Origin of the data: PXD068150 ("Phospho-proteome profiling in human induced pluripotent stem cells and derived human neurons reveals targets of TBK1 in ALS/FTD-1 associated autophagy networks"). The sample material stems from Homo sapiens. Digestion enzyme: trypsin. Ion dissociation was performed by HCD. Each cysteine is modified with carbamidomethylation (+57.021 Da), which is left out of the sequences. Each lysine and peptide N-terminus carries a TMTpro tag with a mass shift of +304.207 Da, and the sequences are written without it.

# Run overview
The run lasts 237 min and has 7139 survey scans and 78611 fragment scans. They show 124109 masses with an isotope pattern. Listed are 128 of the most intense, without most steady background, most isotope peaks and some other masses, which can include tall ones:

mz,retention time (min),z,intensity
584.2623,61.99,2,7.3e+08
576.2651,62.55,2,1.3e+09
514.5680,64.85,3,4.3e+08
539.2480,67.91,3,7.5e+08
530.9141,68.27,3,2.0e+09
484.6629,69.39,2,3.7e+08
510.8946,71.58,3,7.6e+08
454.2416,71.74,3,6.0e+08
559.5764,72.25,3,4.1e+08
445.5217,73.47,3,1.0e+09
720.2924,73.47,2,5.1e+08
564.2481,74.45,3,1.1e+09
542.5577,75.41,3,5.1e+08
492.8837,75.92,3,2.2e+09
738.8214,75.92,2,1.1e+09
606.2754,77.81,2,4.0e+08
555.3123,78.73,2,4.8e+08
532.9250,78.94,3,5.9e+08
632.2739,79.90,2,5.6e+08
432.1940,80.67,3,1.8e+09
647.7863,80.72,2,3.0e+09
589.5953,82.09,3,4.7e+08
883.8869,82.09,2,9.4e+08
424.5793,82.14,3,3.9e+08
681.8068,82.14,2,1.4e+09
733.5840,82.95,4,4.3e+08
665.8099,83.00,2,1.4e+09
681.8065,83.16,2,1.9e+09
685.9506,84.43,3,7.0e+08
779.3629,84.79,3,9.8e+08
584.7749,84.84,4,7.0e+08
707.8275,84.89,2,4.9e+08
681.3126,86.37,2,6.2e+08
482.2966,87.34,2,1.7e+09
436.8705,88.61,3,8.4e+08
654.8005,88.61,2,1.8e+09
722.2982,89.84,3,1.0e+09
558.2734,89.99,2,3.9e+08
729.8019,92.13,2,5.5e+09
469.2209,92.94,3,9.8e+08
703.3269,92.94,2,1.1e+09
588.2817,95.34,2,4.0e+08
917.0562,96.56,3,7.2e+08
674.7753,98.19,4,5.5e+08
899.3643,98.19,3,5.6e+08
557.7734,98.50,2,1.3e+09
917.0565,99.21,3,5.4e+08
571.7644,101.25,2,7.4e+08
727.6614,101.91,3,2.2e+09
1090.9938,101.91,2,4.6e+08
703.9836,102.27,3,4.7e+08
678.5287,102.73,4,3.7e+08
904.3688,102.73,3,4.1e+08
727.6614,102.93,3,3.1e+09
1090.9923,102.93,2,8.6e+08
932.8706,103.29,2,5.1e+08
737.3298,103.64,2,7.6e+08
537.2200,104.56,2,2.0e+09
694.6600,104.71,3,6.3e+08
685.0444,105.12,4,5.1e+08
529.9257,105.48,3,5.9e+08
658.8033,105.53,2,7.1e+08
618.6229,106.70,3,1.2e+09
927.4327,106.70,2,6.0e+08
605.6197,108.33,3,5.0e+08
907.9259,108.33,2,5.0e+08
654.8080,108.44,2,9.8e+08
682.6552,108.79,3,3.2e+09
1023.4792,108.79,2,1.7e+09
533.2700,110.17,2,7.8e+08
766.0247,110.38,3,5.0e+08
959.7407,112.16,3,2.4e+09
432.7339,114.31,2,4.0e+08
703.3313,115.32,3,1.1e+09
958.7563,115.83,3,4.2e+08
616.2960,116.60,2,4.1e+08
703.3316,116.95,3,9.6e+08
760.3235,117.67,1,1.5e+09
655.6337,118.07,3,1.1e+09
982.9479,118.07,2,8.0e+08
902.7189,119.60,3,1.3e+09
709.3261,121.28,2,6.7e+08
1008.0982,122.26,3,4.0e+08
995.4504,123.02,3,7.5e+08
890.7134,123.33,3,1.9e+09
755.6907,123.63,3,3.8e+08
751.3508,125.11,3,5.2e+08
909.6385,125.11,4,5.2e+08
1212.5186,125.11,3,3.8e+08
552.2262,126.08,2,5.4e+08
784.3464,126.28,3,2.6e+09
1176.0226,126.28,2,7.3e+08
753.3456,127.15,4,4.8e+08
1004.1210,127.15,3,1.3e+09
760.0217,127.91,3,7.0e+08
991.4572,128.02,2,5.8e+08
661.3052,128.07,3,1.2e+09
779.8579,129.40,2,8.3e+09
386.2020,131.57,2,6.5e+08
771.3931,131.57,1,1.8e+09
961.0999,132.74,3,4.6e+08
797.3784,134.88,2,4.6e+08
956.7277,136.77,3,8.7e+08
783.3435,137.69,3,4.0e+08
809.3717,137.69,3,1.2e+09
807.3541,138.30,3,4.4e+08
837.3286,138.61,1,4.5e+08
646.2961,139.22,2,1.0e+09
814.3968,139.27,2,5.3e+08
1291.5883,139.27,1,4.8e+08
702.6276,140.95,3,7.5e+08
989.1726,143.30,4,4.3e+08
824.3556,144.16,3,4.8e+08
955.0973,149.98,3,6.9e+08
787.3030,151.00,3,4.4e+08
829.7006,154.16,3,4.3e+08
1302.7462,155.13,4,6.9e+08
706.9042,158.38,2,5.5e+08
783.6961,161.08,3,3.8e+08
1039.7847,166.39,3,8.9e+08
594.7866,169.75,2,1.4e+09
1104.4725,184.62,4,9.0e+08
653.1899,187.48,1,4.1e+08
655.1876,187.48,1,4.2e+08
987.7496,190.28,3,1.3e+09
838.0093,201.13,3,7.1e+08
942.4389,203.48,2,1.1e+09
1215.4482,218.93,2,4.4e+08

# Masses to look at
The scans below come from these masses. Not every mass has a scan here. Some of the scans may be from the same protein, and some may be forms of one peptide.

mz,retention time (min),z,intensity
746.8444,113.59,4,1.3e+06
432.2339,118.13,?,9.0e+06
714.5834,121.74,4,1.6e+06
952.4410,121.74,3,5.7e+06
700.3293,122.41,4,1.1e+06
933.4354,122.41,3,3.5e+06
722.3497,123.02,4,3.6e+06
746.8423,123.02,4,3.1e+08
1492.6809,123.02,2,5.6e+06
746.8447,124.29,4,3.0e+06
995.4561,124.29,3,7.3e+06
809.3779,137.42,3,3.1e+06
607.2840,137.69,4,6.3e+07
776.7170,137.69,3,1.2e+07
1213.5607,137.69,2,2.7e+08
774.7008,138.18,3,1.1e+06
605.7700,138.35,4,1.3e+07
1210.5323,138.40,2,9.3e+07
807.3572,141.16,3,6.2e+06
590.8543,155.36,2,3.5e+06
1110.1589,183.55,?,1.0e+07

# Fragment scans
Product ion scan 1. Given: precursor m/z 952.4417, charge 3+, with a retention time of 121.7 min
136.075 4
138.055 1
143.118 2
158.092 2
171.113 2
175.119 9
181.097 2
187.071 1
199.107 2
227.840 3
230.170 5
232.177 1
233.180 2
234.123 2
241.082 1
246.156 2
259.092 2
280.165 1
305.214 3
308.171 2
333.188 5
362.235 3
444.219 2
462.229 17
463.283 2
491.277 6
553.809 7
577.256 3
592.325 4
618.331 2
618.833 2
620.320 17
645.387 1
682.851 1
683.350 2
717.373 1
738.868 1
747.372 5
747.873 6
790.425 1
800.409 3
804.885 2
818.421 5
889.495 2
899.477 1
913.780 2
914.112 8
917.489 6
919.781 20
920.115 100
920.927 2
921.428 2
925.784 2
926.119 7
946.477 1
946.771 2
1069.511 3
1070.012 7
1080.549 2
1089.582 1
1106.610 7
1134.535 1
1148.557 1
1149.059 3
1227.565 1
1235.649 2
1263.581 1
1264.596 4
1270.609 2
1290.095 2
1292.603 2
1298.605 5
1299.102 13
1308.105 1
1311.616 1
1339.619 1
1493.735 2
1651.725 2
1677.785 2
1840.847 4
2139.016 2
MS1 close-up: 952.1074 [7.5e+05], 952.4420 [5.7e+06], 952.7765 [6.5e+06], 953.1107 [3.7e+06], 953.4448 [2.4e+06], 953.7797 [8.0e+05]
Interpretation: GEEPTVYS[Phospho]DEEEPKDESAR [firm]
From: Membrane-associated progesterone receptor component 1 (PGRMC1, O00264)
Fragment ions: 919.781 (precursor-98^3), 462.229 (y4), 620.320 (b3), 175.119 (y1), 1106.610 (y7), 1070.012 (y16-98^2+i), 553.809 (y7^2), 491.277 (b2), 917.489 (b6), 747.873 (y10^2+i), 333.188 (y3), 818.421 (b5), 747.372 (y10^2), 592.325 (a3), 136.075 (Imm-Y), 1840.847 (y13-98), 1264.596 (b9-98), 1149.059 (b15-98^2+i), 1069.511 (y16-98^2), 577.256 (y5), 362.235 (b1), 305.214 (cleaved tag), 800.409 (b5-18), 181.097 (int(PT-18)), 921.428 (y13-98^2+i), 1677.785 (y12-98), 158.092 (y1-17), 199.107 (int(PT)), 1493.735 (y10), 444.219 (y4-18), 1651.725 (b12-98), 463.283 (a2), 804.885 (y11^2), 946.771 (precursor-17^3), 920.927 (y13-98^2), 246.156 (y2), 259.092 (int(EE)), 1235.649 (y8), 889.495 (a6), 618.833 (y8^2+i), 618.331 (y8^2), 1080.549 (b7), 171.113 (int(PT-28)), 683.350 (y9^2+i), 1148.557 (b15-98^2), 645.387 (int(PKD)), 682.851 (y9^2), 790.425 (a5), 1089.582 (y7-17), 717.373 (b4), 899.477 (b6-18), 241.082 (int(EE-18))

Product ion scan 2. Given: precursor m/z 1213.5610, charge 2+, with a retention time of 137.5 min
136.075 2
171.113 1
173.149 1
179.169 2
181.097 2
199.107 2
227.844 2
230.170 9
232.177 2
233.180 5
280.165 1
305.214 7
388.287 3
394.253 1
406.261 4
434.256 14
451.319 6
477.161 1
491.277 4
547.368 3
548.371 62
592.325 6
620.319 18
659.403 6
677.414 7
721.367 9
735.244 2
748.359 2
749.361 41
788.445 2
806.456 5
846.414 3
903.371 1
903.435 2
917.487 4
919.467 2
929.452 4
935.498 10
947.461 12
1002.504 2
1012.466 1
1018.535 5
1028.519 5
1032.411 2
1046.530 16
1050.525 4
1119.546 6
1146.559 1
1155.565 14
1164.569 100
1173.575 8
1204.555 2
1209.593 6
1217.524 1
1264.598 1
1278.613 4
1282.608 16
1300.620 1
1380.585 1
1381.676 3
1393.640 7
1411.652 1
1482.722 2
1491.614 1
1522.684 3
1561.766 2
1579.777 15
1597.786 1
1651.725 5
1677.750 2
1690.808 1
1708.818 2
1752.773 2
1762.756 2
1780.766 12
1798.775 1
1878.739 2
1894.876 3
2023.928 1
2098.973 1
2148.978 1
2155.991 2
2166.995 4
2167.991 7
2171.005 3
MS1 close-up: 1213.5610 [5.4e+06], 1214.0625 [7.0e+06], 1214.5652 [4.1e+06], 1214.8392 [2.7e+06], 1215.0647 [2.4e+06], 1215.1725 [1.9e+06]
Interpretation: EGEEPTVYS[Phospho]DEEEPK [firm]
From: Membrane-associated progesterone receptor component 1 (PGRMC1, O00264)
Fragment ions: 1164.569 (precursor-98^2), 548.371 (y2), 749.361 (b4), 620.319 (b3), 1282.608 (y8-98), 1046.530 (b7), 1579.777 (y11-98), 434.256 (b1), 947.461 (b6), 1780.766 (b13-98), 935.498 (y5), 721.367 (a4), 305.214 (cleaved tag), 1393.640 (b10-98), 677.414 (y3), 451.319 (y1), 659.403 (y3-18), 592.325 (a3), 1119.546 (y7-98), 1209.593 (b8), 806.456 (y4), 1028.519 (b7-18), 1018.535 (a7), 1651.725 (b12-98), 491.277 (b2), 917.487 (y5-18), 929.452 (b6-18), 1050.525 (y6), 406.261 (a1), 1278.613 (b9-98), 1894.876 (y14-98), 1381.676 (y9-98), 1522.684 (b11-98), 846.414 (b5), 181.097 (int(PT-18)), 1204.555 (precursor-18^2), 136.075 (Imm-Y), 919.467 (a6), 1708.818 (y12-98), 1677.750 (y11), 1878.739 (b13), 788.445 (y4-18), 1482.722 (y10-98), 199.107 (int(PT)), 1217.524 (y7), 171.113 (int(PT-28)), 1491.614 (b10), 1380.585 (y8)

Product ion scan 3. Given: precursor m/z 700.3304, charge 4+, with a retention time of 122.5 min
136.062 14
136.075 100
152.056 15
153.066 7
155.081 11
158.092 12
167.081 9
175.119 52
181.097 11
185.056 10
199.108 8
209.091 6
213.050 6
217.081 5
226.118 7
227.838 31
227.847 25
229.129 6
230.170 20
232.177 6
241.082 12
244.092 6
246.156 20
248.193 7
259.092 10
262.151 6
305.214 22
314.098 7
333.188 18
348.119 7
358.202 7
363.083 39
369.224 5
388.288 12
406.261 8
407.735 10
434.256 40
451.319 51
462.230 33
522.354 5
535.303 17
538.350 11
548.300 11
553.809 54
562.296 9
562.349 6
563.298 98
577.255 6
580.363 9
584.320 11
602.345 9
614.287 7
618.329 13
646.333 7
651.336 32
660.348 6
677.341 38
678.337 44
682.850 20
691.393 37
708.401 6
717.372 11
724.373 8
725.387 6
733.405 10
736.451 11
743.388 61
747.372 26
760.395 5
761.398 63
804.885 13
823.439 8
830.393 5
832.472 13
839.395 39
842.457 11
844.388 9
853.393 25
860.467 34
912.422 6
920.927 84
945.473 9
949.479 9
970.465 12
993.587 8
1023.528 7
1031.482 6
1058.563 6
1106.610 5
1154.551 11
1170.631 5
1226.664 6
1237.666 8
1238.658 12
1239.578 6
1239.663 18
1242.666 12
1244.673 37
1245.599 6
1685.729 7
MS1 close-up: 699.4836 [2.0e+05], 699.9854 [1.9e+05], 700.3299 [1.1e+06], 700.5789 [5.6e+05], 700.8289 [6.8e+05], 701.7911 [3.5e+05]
Against scan 1, this peptide measures about 57.01 Da lighter. Recurring here: that scan's y4, y5, y7, y7^2, y8^2, y9^2, y10^2 and y11^2. Moved by the same mass: scan 1's b2 to 434.256 (b1 here), b3 to 563.298 (b2 here), b4 to 660.348 (b3 here), b5 to 761.398 (b4 here), b6 to 860.467 (b5 here).
Interpretation: EEPTVYS[Phospho]DEEEPKDESAR [firm]
From: Membrane-associated progesterone receptor component 1 (PGRMC1, O00264)
Fragment ions: 136.075 (Imm-Y), 563.298 (b2), 920.927 (y13-98^2), 761.398 (b4), 743.388 (b4-18), 553.809 (y7^2), 175.119 (y1), 434.256 (b1), 839.395 (y12-98^2), 860.467 (b5), 462.230 (y4), 747.372 (y10^2), 305.214 (cleaved tag), 682.850 (y9^2), 246.156 (y2), 333.188 (y3), 535.303 (a2), 832.472 (a5), 804.885 (y11^2), 618.329 (y8^2), 241.082 (int(EE-18)), 970.465 (y14-98^2), 158.092 (y1-17), 842.457 (b5-18), 181.097 (int(PT-18)), 259.092 (int(EE)), 733.405 (a4), 406.261 (a1), 199.108 (int(PT)), 1023.528 (b6), 660.348 (b3), 577.255 (y5), 229.129 (y2-17), 217.081 (int(ES)), 1106.610 (y7)

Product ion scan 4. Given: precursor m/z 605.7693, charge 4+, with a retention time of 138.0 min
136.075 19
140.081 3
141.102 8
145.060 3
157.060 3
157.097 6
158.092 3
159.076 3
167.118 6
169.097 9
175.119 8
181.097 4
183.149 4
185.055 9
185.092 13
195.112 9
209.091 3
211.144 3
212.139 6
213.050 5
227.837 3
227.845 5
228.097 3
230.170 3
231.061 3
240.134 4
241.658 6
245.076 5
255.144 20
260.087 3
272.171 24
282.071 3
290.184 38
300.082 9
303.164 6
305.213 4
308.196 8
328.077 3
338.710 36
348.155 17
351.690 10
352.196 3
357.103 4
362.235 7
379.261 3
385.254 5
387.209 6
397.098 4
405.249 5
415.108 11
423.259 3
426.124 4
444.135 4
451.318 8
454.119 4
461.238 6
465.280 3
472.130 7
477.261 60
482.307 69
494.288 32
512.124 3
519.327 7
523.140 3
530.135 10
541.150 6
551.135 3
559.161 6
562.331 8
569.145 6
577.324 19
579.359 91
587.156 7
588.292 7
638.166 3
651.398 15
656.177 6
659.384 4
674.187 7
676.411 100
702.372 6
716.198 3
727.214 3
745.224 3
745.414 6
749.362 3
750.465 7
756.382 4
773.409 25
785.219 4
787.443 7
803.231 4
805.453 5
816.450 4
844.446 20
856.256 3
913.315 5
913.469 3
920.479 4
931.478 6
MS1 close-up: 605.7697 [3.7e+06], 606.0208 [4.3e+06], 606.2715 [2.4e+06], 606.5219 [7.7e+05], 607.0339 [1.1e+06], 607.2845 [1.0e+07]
Interpretation: GDQPAASGDS[Phospho]DDDEPPPLPR [good] or GDQPAAS[Phospho]GDSDDDEPPPLPR [speculative]
From: Membrane-associated progesterone receptor component 1 (PGRMC1, O00264)
Fragment ions (best match): 676.411 (y6), 579.359 (y5), 482.307 (y4), 477.261 (b2), 290.184 (y5^2), 338.710 (y6^2), 773.409 (b5), 272.171 (y2), 255.144 (y2-17), 844.446 (b6), 577.324 (a3), 169.097 (int(PA)), 195.112 (int(PP)), 175.119 (y1), 562.331 (y5-17), 308.196 (int(PPL)), 141.102 (int(PA-28)), 588.292 (b3-17), 787.443 (y7-18), 362.235 (b1), 931.478 (b7), 745.414 (a5), 241.658 (y4^2), 702.372 (b4), 167.118 (int(PP-28)), 405.249 (int(PPPL)), 385.254 (y3), 245.076 (int(DE)), 805.453 (y7), 659.384 (y6-17), 756.382 (b5-17), 920.479 (y8), 183.149 (int(PL-28)), 240.134 (int(PAA)), 816.450 (a6), 305.213 (cleaved tag), 211.144 (int(PL)), 159.076 (int(AS)), 158.092 (y1-17), 145.060 (int(SG)), 913.469 (b7-18), 465.280 (y4-17), 231.061 (int(DD)), 260.087 (int(SGD))

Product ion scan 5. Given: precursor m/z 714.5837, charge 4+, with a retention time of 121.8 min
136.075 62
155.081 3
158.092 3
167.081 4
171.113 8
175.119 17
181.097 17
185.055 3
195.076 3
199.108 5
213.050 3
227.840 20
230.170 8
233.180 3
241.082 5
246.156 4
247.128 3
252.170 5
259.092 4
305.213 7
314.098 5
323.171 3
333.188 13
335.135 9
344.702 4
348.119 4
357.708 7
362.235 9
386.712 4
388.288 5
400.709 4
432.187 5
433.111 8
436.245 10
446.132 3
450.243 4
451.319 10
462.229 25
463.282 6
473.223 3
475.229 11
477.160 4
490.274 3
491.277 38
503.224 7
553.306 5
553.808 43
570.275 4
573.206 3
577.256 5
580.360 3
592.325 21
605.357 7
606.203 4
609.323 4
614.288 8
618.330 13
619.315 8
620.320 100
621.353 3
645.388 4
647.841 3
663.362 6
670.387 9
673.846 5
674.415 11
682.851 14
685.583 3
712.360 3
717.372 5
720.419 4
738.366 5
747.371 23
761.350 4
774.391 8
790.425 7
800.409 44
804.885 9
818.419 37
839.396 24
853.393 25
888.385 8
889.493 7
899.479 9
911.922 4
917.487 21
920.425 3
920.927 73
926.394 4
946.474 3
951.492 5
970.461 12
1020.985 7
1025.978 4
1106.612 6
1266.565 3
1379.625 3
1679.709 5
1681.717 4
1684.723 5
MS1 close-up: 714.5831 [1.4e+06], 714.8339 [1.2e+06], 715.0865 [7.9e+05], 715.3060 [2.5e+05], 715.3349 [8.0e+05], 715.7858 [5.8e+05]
The same neutral mass as scan 1, in a different charge state and at about the same time. Recurring here: scan 1's y4, y5, y7, y7^2, y8^2, y9^2, y10^2 and y11^2.
Interpretation: GEEPTVYS[Phospho]DEEEPKDESAR [firm]
From: Membrane-associated progesterone receptor component 1 (PGRMC1, O00264)
Fragment ions: 620.320 (b3), 920.927 (y13-98^2), 136.075 (Imm-Y), 800.409 (b5-18), 553.808 (y7^2), 491.277 (b2), 818.419 (b5), 462.229 (y4), 839.396 (y12-98^2), 747.371 (y10^2), 917.487 (b6), 592.325 (a3), 175.119 (y1), 181.097 (int(PT-18)), 682.851 (y9^2), 333.188 (y3), 618.330 (y8^2), 970.461 (y14-98^2), 362.235 (b1), 804.885 (y11^2), 899.479 (b6-18), 171.113 (int(PT-28)), 888.385 (y12^2), 889.493 (a6), 790.425 (a5), 1020.985 (y15-98^2), 305.213 (cleaved tag), 463.282 (a2), 1106.612 (y7), 199.108 (int(PT)), 577.256 (y5), 738.366 (y10-18^2), 717.372 (b4), 241.082 (int(EE-18)), 673.846 (y9-18^2), 609.323 (y8-18^2), 259.092 (int(EE)), 246.156 (y2), 645.388 (int(PKD)), 158.092 (y1-17)

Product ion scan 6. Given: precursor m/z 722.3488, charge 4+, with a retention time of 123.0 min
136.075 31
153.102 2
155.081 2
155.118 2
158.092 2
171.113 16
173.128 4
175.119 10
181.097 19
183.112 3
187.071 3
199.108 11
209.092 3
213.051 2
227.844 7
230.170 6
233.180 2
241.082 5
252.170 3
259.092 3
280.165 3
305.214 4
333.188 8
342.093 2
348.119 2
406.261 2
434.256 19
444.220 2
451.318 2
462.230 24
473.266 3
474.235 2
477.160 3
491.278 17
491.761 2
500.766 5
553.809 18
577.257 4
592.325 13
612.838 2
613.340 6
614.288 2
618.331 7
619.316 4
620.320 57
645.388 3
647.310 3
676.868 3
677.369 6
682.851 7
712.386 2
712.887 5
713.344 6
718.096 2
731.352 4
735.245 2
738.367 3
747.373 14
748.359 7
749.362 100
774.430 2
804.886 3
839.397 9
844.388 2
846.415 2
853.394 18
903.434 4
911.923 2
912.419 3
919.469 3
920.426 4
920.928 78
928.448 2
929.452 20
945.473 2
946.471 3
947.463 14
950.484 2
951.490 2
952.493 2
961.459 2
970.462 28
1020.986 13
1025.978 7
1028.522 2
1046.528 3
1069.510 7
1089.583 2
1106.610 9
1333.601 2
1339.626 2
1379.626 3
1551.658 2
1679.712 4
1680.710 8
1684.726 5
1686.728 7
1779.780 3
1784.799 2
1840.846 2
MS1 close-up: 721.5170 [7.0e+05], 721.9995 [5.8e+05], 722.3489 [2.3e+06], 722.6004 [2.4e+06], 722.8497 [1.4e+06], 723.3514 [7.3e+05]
Compared with scan 5, this peptide measures about 31.06 Da heavier. The peaks in common include scan 5's y4, y5, y7, y7^2, y8^2, y9^2, y10^2 and y11^2.
Interpretation: EGEEPTVYS[Dehydrated]DEEEPKDESAR [good]
From: Membrane-associated progesterone receptor component 1 (PGRMC1, O00264)
Fragment ions: 749.362 (b4), 920.928 (y13^2), 620.320 (b3), 136.075 (Imm-Y), 970.462 (y14^2), 462.230 (y4), 929.452 (b6-18), 181.097 (int(PT-18)), 434.256 (b1), 553.809 (y7^2), 491.278 (b2), 171.113 (int(PT-28)), 747.373 (y10^2), 947.463 (b6), 1020.986 (y15^2), 592.325 (a3), 199.108 (int(PT)), 175.119 (y1), 839.397 (y12^2), 1106.610 (y7), 333.188 (y3), 618.331 (y8^2), 682.851 (y9^2), 1069.510 (y16^2), 713.344 (y16^3), 241.082 (int(EE-18)), 731.352 (b4-18), 305.214 (cleaved tag), 577.257 (y5), 187.071 (int(GE)), 645.388 (int(PKD)), 912.419 (y13-17^2), 804.886 (y11^2), 919.469 (a6), 259.092 (int(EE)), 473.266 (b2-18), 647.310 (y14^3), 477.160 (int(YS[Dehydrated]DE)), 738.367 (y10-18^2), 1046.528 (b7), 911.923 (y13-18^2), 774.430 (int(EPKD)), 614.288 (y13^3), 1089.583 (y7-17), 348.119 (int(YS[Dehydrated]D)), 1028.522 (b7-18), 1840.846 (y13), 158.092 (y1-17), 406.261 (a1), 961.459 (y14-18^2), 846.415 (b5), 444.220 (y4-18), 718.096 (precursor-17^4)

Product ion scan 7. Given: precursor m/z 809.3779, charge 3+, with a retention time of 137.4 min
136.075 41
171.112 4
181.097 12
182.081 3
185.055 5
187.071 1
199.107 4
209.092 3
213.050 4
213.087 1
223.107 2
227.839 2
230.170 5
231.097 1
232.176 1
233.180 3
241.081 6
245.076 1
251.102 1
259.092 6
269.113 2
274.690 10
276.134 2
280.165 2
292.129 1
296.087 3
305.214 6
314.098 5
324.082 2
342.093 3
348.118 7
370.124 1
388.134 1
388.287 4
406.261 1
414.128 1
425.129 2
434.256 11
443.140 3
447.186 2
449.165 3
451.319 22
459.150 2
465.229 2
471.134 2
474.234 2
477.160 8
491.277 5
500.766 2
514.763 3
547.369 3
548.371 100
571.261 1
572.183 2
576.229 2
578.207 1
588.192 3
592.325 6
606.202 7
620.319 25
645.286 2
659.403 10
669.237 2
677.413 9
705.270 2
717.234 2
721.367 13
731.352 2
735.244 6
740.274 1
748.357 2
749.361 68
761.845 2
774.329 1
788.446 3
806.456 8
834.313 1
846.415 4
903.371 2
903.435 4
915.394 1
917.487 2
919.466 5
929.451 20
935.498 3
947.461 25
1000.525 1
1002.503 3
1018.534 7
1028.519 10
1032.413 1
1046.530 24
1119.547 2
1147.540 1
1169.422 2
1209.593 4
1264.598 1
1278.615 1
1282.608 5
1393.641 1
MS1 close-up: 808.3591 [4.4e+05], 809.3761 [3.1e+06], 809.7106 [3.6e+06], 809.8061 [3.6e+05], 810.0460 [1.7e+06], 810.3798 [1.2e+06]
The same neutral mass as scan 2, at another charge and at about the same time. Shared peaks include scan 2's b6, b7, b8, y1, y2, y3, y4 and y5.
Interpretation: EGEEPTVYS[Phospho]DEEEPK [firm]
From: Membrane-associated progesterone receptor component 1 (PGRMC1, O00264)
Fragment ions: 548.371 (y2), 749.361 (b4), 136.075 (Imm-Y), 947.461 (b6), 620.319 (b3), 1046.530 (b7), 451.319 (y1), 929.451 (b6-18), 721.367 (a4), 181.097 (int(PT-18)), 434.256 (b1), 274.690 (y2^2), 1028.519 (b7-18), 659.403 (y3-18), 677.413 (y3), 806.456 (y4), 1018.534 (a7), 259.092 (int(EE)), 241.081 (int(EE-18)), 305.214 (cleaved tag), 592.325 (a3), 491.277 (b2), 1282.608 (y8-98), 919.466 (a6), 171.112 (int(PT-28)), 1209.593 (b8), 846.415 (b5), 199.107 (int(PT)), 788.446 (y4-18), 935.498 (y5), 731.352 (b4-18), 917.487 (y5-18), 1119.547 (y7-98), 245.076 (int(DE)), 231.097 (int(EE-28)), 406.261 (a1), 388.134 (int(EEE)), 1393.641 (b10-98), 370.124 (int(EEE-18)), 1278.615 (b9-98), 187.071 (int(GE))

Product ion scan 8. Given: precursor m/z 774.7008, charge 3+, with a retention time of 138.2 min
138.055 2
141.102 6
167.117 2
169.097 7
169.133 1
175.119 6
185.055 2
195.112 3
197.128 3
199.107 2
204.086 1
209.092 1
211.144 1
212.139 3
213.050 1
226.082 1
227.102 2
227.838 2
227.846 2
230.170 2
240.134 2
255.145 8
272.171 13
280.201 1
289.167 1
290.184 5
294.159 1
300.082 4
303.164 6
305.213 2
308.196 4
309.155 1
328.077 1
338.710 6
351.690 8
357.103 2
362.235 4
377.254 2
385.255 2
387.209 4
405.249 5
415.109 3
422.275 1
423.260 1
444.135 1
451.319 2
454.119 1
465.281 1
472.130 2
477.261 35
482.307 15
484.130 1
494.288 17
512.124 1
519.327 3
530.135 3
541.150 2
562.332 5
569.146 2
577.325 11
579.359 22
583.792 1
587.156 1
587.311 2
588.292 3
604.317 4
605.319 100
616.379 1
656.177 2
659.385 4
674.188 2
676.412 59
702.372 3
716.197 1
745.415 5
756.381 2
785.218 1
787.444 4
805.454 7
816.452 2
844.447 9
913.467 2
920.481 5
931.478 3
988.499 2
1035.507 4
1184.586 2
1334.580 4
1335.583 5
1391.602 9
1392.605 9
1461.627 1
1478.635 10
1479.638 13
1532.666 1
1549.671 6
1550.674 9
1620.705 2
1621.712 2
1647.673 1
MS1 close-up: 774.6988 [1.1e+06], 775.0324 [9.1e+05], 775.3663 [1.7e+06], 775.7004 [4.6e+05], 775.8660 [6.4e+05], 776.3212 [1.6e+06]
Against scan 4, the neutral mass is about 97.97 Da lighter. The peaks in common include that scan's y3, y4, y5, y5^2, y6, y6^2, y7 and y8.
Interpretation: GDQPAASGDS[Dehydrated]DDDEPPPLPR [fair] or GDQPAASGD[Dehydrated]SDDDEPPPLPR [speculative] or GDQPAASGDSD[Dehydrated]DDEPPPLPR [speculative]
From: Membrane-associated progesterone receptor component 1 (PGRMC1, O00264)
Fragment ions (best match): 605.319 (b3), 676.412 (y6), 477.261 (b2), 579.359 (y5), 482.307 (y4), 1479.638 (y14+i), 272.171 (y2), 577.325 (a3), 1478.635 (y14), 1392.605 (y13+i), 844.447 (b6), 1550.674 (y15+i), 1391.602 (y13), 255.145 (y2-17), 805.454 (y7), 169.097 (int(PA)), 1549.671 (y15), 141.102 (int(PA-28)), 175.119 (y1), 338.710 (y6^2), 290.184 (y5^2), 920.481 (y8), 405.249 (int(PPPL)), 562.332 (y5-17), 1335.583 (y12+i), 1035.507 (y9), 1334.580 (y12), 659.385 (y6-17), 787.444 (y7-18), 308.196 (int(PPL)), 300.082 (int(DS[Dehydrated]D)), 362.235 (b1), 195.112 (int(PP)), 415.109 (int(DS[Dehydrated]DD)), 931.478 (b7), 588.292 (b3-17), 702.372 (b4), 240.134 (int(PAA)), 305.213 (cleaved tag), 227.102 (int(EP)), 185.055 (int(DS[Dehydrated])), 816.452 (a6), 587.311 (b3-18), 385.255 (y3), 1621.712 (y16+i), 199.107 (int(EP-28)), 988.499 (b8), 167.117 (int(PP-28)), 756.381 (b5-17), 913.467 (b7-18), 1620.705 (y16), 357.103 (int(GDS[Dehydrated]D)), 465.281 (y4-17), 211.144 (int(PL)), 209.092 (int(EP-18))

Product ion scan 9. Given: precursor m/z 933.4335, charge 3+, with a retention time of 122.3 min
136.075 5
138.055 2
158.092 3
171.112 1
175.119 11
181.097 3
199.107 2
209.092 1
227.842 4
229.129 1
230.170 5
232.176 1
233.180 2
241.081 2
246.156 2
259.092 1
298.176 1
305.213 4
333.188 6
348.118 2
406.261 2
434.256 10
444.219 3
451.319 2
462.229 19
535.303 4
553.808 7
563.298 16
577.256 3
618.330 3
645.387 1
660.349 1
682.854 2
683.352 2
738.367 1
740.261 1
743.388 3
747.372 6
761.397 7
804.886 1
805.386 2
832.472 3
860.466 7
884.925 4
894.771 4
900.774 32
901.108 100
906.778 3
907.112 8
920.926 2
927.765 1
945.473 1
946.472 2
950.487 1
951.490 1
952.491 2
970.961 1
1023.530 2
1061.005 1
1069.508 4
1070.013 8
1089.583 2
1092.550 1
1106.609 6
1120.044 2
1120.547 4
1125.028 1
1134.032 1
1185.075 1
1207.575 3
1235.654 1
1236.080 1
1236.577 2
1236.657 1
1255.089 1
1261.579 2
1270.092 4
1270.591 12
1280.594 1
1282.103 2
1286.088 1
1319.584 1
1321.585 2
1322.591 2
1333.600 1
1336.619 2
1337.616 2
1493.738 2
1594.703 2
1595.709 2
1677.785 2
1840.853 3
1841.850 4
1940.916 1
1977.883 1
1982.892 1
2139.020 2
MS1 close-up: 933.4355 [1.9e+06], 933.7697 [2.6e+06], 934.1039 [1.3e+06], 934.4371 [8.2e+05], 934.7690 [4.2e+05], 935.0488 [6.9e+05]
The same neutral mass as scan 3, at another charge and at about the same time. Shared peaks include scan 3's y4, y5, y7, y7^2, y8^2, y9^2, y10^2 and y11^2.
Interpretation: EEPTVYS[Phospho]DEEEPKDESAR [firm]
From: Membrane-associated progesterone receptor component 1 (PGRMC1, O00264)
Fragment ions: 901.108 (precursor-98^3+i), 900.774 (precursor-98^3), 462.229 (y4), 563.298 (b2), 175.119 (y1), 434.256 (b1), 1070.013 (y16-98^2+i), 761.397 (b4), 860.466 (b5), 553.808 (y7^2), 1106.609 (y7), 333.188 (y3), 747.372 (y10^2), 136.075 (Imm-Y), 1841.850 (y13-98+i), 1069.508 (y16-98^2), 1120.547 (b14-98^2+i), 305.213 (cleaved tag), 535.303 (a2), 577.256 (y5), 1840.853 (y13-98), 743.388 (b4-18), 181.097 (int(PT-18)), 158.092 (y1-17), 832.472 (a5), 1207.575 (b8-98), 444.219 (y4-18), 618.330 (y8^2), 406.261 (a1), 1677.785 (y12-98), 920.926 (y13-98^2), 1595.709 (b11-98+i), 199.107 (int(PT)), 1594.703 (b11-98), 1493.738 (y10), 683.352 (y9^2+i), 1120.044 (b14-98^2), 682.854 (y9^2), 805.386 (y11^2+i), 1337.616 (b9-98+i), 246.156 (y2), 1089.583 (y7-17), 1336.619 (b9-98), 1023.530 (b6), 241.081 (int(EE-18)), 738.367 (y10-18^2), 1134.032 (y17-98^2), 927.765 (precursor-17^3), 229.129 (y2-17), 1092.550 (b7-98), 804.886 (y11^2), 259.092 (int(EE)), 1236.657 (y8+i), 171.112 (int(PT-28)), 1235.654 (y8), 660.349 (b3), 645.387 (int(PKD)), 298.176 (int(PTV))

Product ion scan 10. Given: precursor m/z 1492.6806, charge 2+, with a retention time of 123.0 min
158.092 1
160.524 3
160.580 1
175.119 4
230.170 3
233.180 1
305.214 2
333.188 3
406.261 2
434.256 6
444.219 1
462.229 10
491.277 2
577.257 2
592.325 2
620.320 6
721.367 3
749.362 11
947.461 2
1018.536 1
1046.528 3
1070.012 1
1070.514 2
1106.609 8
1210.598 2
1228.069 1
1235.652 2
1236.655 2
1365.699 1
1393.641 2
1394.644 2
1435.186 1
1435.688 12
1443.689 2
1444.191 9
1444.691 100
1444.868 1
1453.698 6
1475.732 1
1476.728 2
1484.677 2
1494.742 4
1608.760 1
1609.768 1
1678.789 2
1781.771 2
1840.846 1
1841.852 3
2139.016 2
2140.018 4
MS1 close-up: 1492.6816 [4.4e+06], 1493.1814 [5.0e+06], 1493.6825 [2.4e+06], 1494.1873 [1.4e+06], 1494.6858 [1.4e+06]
Against scan 5, this peptide measures about 129.04 Da heavier. Recurring here: scan 5's y1, y3, y4, y5 and y7. Moved by the same mass: scan 5's b1 to 491.277 (b2 here), b2 to 620.320 (b3 here), b3 to 749.362 (b4 here), b5 to 947.461 (b6 here), b6 to 1046.528 (b7 here).
Interpretation: EGEEPTVYS[Phospho]DEEEPKDESAR [firm]
From: Membrane-associated progesterone receptor component 1 (PGRMC1, O00264)
Fragment ions: 749.362 (b4), 462.229 (y4), 1106.609 (y7), 434.256 (b1), 620.320 (b3), 175.119 (y1), 333.188 (y3), 721.367 (a4), 1046.528 (b7), 1236.655 (y8+i), 947.461 (b6), 577.257 (y5), 305.214 (cleaved tag), 1235.652 (y8), 592.325 (a3), 1394.644 (b10-98+i), 1443.689 (precursor-98^2), 1393.641 (b10-98), 491.277 (b2), 1476.728 (y10-18+i), 406.261 (a1), 1609.768 (y11+i), 1840.846 (y13-98), 444.219 (y4-18), 1018.536 (a7), 1475.732 (y10-18), 1608.760 (y11), 158.092 (y1-17)

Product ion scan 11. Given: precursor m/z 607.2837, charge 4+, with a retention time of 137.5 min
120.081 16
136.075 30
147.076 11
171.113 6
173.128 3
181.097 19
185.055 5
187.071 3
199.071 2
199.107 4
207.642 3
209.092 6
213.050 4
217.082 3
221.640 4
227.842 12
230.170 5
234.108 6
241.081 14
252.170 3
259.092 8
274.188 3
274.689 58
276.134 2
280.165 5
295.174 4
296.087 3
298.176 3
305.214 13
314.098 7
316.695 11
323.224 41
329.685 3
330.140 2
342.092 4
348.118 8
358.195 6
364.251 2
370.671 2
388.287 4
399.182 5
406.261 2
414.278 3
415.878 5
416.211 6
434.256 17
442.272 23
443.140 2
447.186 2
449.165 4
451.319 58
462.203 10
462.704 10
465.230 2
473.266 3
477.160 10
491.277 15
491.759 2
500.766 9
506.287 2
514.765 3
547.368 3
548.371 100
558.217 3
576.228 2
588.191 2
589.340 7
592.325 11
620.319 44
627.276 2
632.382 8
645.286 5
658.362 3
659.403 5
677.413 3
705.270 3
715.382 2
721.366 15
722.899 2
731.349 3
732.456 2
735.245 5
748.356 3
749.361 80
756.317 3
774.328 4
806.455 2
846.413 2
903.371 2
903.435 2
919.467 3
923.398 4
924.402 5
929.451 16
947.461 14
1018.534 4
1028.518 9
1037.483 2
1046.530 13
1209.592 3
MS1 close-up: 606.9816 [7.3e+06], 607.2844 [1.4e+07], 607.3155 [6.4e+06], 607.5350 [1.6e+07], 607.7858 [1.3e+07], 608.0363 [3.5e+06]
Same neutral mass as scan 2, in a different charge state and at about the same time. The peaks in common include that scan's b5, b6, b7, b8, y1, y2, y3 and y4.
Interpretation: EGEEPTVYS[Phospho]DEEEPK [fair] or EGEEPTVY[Phospho]SDEEEPK [speculative]
From: Membrane-associated progesterone receptor component 1 (PGRMC1, O00264)
Fragment ions (best match): 548.371 (y2), 749.361 (b4), 451.319 (y1), 274.689 (y2^2), 620.319 (b3), 136.075 (Imm-Y), 181.097 (int(PT-18)), 434.256 (b1), 929.451 (b6-18), 491.277 (b2), 721.366 (a4), 241.081 (int(EE-18)), 947.461 (b6), 1046.530 (b7), 305.214 (cleaved tag), 592.325 (a3), 1028.518 (b7-18), 259.092 (int(EE)), 171.113 (int(PT-28)), 659.403 (y3-18), 280.165 (int(PTV-18)), 1018.534 (a7), 199.107 (int(PT)), 187.071 (int(GE)), 919.467 (a6), 677.413 (y3), 731.349 (b4-18), 298.176 (int(PTV)), 1209.592 (b8), 473.266 (b2-18), 846.413 (b5), 406.261 (a1), 806.455 (y4)

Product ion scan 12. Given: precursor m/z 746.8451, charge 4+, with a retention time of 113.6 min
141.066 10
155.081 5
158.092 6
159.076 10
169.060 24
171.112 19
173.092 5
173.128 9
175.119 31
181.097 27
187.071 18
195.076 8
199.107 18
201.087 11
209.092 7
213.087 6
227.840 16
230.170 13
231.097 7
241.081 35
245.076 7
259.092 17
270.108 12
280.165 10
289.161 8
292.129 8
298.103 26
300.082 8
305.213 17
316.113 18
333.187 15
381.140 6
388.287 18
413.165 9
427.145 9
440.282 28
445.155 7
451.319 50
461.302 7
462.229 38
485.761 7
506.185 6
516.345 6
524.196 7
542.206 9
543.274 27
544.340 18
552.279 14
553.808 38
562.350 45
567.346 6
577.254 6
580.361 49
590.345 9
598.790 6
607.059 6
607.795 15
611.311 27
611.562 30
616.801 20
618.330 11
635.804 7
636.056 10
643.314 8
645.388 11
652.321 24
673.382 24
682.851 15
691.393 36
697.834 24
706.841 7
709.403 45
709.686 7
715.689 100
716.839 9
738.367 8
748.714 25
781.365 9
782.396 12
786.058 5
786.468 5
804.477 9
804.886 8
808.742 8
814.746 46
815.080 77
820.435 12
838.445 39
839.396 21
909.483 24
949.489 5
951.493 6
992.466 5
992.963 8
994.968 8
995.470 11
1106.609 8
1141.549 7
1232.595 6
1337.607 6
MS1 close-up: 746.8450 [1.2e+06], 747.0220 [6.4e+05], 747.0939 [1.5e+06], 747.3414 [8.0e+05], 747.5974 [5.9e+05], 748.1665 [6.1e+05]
Interpretation: EGEEPTVYS[Phospho]DEEEPKDESAR [tentative] or EGEEPTVY[Phospho]SDEEEPKDESAR [speculative] or EGEEPT[Phospho]VYSDEEEPKDESAR [speculative]
From: Membrane-associated progesterone receptor component 1 (PGRMC1, O00264)
Fragment ions (best match): 553.808 (y7^2), 462.229 (y4), 175.119 (y1), 839.396 (y12-98^2), 305.213 (cleaved tag), 682.851 (y9^2), 333.187 (y3), 618.330 (y8^2), 1106.609 (y7), 738.367 (y10-18^2), 804.886 (y11^2), 577.254 (y5), 158.092 (y1-17)

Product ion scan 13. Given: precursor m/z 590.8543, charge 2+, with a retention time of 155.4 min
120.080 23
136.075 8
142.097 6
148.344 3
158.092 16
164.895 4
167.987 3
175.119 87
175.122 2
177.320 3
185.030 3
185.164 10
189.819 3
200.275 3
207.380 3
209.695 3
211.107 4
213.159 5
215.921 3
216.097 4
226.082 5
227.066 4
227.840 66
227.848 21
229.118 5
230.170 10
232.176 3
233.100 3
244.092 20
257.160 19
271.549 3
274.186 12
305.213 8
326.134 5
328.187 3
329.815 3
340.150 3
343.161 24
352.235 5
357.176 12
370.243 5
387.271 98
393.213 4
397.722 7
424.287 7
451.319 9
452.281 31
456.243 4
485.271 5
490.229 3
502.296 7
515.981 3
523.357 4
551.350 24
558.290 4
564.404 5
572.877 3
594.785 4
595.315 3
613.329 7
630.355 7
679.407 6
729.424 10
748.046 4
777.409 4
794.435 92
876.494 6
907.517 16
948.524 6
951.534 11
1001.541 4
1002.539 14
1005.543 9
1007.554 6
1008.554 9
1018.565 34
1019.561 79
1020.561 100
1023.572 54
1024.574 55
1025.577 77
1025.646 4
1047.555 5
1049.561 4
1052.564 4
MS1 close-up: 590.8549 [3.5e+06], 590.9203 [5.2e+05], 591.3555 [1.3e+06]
Interpretation: FVQDLVR [firm]
From: Death-associated protein kinase 3 (DAPK3, O43293)
Fragment ions: 387.271 (y3), 794.435 (b4), 175.119 (y1), 452.281 (b1), 551.350 (b2), 343.161 (int(VQD)), 120.080 (Imm-F), 257.160 (y2-17), 158.092 (y1-17), 907.517 (b5), 357.176 (int(QDL)), 274.186 (y2), 729.424 (y6), 305.213 (cleaved tag), 502.296 (y4), 630.355 (y5), 613.329 (y5-17), 424.287 (a1), 679.407 (b3), 485.271 (y4-17), 370.243 (y3-17), 523.357 (a2), 777.409 (b4-17), 456.243 (int(VQDL)), 328.187 (int(DLV))

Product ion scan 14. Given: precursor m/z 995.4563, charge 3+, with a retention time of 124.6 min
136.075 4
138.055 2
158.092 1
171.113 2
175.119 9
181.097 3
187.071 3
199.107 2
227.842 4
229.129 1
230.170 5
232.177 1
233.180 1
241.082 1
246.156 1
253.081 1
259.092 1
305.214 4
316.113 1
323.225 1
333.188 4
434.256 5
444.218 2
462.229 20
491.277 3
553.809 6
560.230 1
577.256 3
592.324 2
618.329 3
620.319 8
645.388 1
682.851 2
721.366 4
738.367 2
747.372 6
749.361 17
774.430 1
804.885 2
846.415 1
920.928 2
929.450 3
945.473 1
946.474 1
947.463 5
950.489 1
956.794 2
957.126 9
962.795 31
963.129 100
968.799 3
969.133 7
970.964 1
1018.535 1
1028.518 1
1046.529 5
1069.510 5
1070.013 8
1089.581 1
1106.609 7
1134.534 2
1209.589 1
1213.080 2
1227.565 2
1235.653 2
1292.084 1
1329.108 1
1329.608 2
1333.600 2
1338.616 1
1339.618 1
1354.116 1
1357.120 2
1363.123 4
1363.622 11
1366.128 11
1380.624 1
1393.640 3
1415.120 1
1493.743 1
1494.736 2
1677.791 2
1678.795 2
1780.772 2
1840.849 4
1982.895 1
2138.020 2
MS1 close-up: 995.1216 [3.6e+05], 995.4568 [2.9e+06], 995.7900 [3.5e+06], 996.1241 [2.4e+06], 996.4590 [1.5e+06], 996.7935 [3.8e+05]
The same neutral mass as scan 10, at another charge, but 2 min later. Recurring here: that scan's b6, b7, y1, y3, y4, y5, y7 and y8.
Interpretation: EGEEPTVYS[Phospho]DEEEPKDESAR [firm]
From: Membrane-associated progesterone receptor component 1 (PGRMC1, O00264)
Fragment ions: 963.129 (precursor-98^3+i), 962.795 (precursor-98^3), 462.229 (y4), 749.361 (b4), 175.119 (y1), 620.319 (b3), 1070.013 (y16-98^2+i), 1106.609 (y7), 553.809 (y7^2), 747.372 (y10^2), 434.256 (b1), 1069.510 (y16-98^2), 1046.529 (b7), 947.463 (b6), 333.188 (y3), 721.366 (a4), 305.214 (cleaved tag), 1840.849 (y13-98), 136.075 (Imm-Y), 577.256 (y5), 618.329 (y8^2), 187.071 (int(GE)), 181.097 (int(PT-18)), 929.450 (b6-18), 1393.640 (b10-98), 491.277 (b2), 592.324 (a3), 920.928 (y13-98^2), 1213.080 (b16-98^2), 1678.795 (y12-98+i), 1494.736 (y10+i), 444.218 (y4-18), 804.885 (y11^2), 171.113 (int(PT-28)), 199.107 (int(PT)), 1235.653 (y8), 1677.791 (y12-98), 682.851 (y9^2), 2138.020 (y16-98), 1780.772 (b13-98), 738.367 (y10-18^2), 1089.581 (y7-17), 246.156 (y2), 1493.743 (y10), 259.092 (int(EE)), 158.092 (y1-17), 229.129 (y2-17), 645.388 (int(PKD)), 1209.589 (b8), 1028.518 (b7-18), 316.113 (int(GEE)), 560.230 (y5-17), 846.415 (b5), 774.430 (int(EPKD)), 241.082 (int(EE-18)), 1018.535 (a7)

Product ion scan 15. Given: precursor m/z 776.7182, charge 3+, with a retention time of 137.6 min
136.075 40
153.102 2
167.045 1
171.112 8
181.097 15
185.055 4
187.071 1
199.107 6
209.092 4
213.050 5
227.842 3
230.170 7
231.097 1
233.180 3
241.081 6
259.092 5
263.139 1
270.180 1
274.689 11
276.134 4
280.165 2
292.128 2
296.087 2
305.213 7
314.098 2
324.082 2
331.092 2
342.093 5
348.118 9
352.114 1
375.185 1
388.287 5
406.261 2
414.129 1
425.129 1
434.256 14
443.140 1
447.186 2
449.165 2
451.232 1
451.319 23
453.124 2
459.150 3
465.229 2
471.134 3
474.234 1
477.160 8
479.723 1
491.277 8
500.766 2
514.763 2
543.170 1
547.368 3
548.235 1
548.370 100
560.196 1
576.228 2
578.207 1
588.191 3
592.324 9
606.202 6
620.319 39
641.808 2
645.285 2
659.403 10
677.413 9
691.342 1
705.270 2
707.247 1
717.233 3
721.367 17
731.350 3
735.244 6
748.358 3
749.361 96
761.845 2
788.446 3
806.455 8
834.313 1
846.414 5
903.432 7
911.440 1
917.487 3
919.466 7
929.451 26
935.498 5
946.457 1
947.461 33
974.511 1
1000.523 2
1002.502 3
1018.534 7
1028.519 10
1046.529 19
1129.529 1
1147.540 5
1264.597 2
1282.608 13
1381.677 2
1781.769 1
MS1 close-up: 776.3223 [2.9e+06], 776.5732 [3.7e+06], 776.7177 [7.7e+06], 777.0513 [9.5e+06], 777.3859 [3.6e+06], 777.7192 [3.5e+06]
Compared with scan 6, the neutral mass is about 558.23 Da lighter. Recurring here: that scan's b1, b2, b3, b4, b5, b6 and b7. Shifted by that mass, divided by the ion's charge: that scan's y7 to 548.370 (y2 here), y7^2 to 274.689 (y2^2 here), y13 to 1282.608 (y8 here), y13^2 to 641.808 (y8^2 here), y14^2 to 691.342 (y9^2 here).
Interpretation: EGEEPTVYS[Dehydrated]DEEEPK [fair] or EGEEPTVYSD[Dehydrated]EEEPK [speculative]
From: Membrane-associated progesterone receptor component 1 (PGRMC1, O00264)
Fragment ions (best match): 548.370 (y2), 749.361 (b4), 136.075 (Imm-Y), 620.319 (b3), 947.461 (b6), 929.451 (b6-18), 451.319 (y1), 1046.529 (b7), 721.367 (a4), 181.097 (int(PT-18)), 434.256 (b1), 1282.608 (y8), 274.689 (y2^2), 659.403 (y3-18), 1028.519 (b7-18), 592.324 (a3), 677.413 (y3), 348.118 (int(YS[Dehydrated]D)), 477.160 (int(YS[Dehydrated]DE)), 806.455 (y4), 171.112 (int(PT-28)), 491.277 (b2), 1018.534 (a7), 305.213 (cleaved tag), 919.466 (a6), 199.107 (int(PT)), 241.081 (int(EE-18)), 846.414 (b5), 259.092 (int(EE)), 935.498 (y5), 185.055 (int(S[Dehydrated]D)), 788.446 (y4-18), 917.487 (y5-18), 731.350 (b4-18), 406.261 (a1), 447.186 (int(VYS[Dehydrated]D)), 314.098 (int(S[Dehydrated]DE)), 1264.597 (y8-18), 1381.677 (y9), 296.087 (int(S[Dehydrated]DE-18)), 645.285 (int(PTVYS[Dehydrated]D)), 641.808 (y8^2), 167.045 (int(S[Dehydrated]D-18)), 691.342 (y9^2), 187.071 (int(GE)), 231.097 (int(EE-28)), 443.140 (int(S[Dehydrated]DEE)), 263.139 (int(VY))

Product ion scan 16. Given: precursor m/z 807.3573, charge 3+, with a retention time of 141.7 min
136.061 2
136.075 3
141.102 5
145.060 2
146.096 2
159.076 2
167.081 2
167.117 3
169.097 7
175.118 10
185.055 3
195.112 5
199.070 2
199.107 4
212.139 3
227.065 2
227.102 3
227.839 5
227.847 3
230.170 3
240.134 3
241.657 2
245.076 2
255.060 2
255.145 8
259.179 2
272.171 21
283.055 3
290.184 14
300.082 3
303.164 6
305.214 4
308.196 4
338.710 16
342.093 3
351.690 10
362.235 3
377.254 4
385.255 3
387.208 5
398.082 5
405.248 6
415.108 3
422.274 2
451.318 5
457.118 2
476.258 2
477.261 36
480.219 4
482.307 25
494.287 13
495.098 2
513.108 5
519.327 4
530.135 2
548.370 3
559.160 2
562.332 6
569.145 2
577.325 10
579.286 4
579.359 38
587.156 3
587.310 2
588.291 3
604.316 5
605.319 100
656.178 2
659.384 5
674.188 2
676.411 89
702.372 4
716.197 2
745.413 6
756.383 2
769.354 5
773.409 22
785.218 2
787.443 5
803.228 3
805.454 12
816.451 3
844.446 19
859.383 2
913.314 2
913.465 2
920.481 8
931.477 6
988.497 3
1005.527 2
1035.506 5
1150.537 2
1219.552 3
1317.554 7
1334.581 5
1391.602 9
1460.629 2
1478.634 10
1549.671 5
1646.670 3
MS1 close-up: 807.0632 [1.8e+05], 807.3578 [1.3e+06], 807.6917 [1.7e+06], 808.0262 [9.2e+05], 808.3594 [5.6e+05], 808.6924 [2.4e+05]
The same neutral mass as scan 4, at another charge, but 4 min later. The peaks in common include that scan's y4, y4^2, y5, y5^2, y6, y6^2, y7 and y8.
Interpretation: GDQPAASGDS[Phospho]DDDEPPPLPR [firm]
From: Membrane-associated progesterone receptor component 1 (PGRMC1, O00264)
Fragment ions: 605.319 (b3), 676.411 (y6), 579.359 (y5), 477.261 (b2), 482.307 (y4), 773.409 (b5), 272.171 (y2), 844.446 (b6), 338.710 (y6^2), 290.184 (y5^2), 805.454 (y7), 1478.634 (y14-98), 577.325 (a3), 175.118 (y1), 1391.602 (y13-98), 255.145 (y2-17), 920.481 (y8), 169.097 (int(PA)), 931.477 (b7), 405.248 (int(PPPL)), 562.332 (y5-17), 745.413 (a5), 1549.671 (y15-98), 141.102 (int(PA-28)), 1035.506 (y9), 1334.581 (y12-98), 195.112 (int(PP)), 787.443 (y7-18), 659.384 (y6-17), 702.372 (b4), 199.107 (int(EP-28)), 308.196 (int(PPL)), 305.214 (cleaved tag), 362.235 (b1), 385.255 (y3), 816.451 (a6), 240.134 (int(PAA)), 1219.552 (y11-98), 988.497 (b8), 167.117 (int(PP-28)), 227.102 (int(EP)), 588.291 (b3-17), 1646.670 (b14-98), 913.465 (b7-18), 227.065 (int(DE-18)), 1150.537 (y10), 159.076 (int(AS)), 241.657 (y4^2), 756.383 (b5-17), 245.076 (int(DE)), 145.060 (int(SG)), 859.383 (y17-98^2), 587.310 (b3-18)

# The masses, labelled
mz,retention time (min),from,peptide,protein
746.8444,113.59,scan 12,EGEEPTVYS[Phospho]DEEEPKDESAR (site uncertain),PGRMC1
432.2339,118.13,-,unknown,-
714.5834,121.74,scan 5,GEEPTVYS[Phospho]DEEEPKDESAR,PGRMC1
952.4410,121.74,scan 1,GEEPTVYS[Phospho]DEEEPKDESAR,PGRMC1
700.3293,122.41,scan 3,EEPTVYS[Phospho]DEEEPKDESAR,PGRMC1
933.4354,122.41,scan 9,EEPTVYS[Phospho]DEEEPKDESAR,PGRMC1
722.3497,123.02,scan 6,EGEEPTVYS[Dehydrated]DEEEPKDESAR,PGRMC1
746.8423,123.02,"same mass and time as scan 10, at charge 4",EGEEPTVYS[Phospho]DEEEPKDESAR,PGRMC1
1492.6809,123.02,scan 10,EGEEPTVYS[Phospho]DEEEPKDESAR,PGRMC1
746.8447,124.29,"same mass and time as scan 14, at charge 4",EGEEPTVYS[Phospho]DEEEPKDESAR,PGRMC1
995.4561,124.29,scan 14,EGEEPTVYS[Phospho]DEEEPKDESAR,PGRMC1
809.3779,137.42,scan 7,EGEEPTVYS[Phospho]DEEEPK,PGRMC1
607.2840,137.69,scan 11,EGEEPTVYS[Phospho]DEEEPK (site uncertain),PGRMC1
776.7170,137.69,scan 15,EGEEPTVYS[Dehydrated]DEEEPK (site uncertain),PGRMC1
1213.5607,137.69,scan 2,EGEEPTVYS[Phospho]DEEEPK,PGRMC1
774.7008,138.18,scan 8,GDQPAASGDS[Dehydrated]DDDEPPPLPR (site uncertain),PGRMC1
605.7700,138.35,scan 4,GDQPAASGDS[Phospho]DDDEPPPLPR (site uncertain),PGRMC1
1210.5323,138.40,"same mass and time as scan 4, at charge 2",GDQPAASGDS[Phospho]DDDEPPPLPR (site uncertain),PGRMC1
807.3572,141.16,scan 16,GDQPAASGDS[Phospho]DDDEPPPLPR,PGRMC1
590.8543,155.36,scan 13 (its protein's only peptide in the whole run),FVQDLVR,DAPK3 (rests on one peptide)
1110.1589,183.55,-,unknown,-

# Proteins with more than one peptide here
- Scans 1, 2, 3, 4, 5, 6, 7, 8, 9, 10, 11, 12, 14, 15 and 16: 5 peptides of Membrane-associated progesterone receptor component 1 (PGRMC1, O00264). These scans cover residues 48-67 and 173-192 of its 195 residues.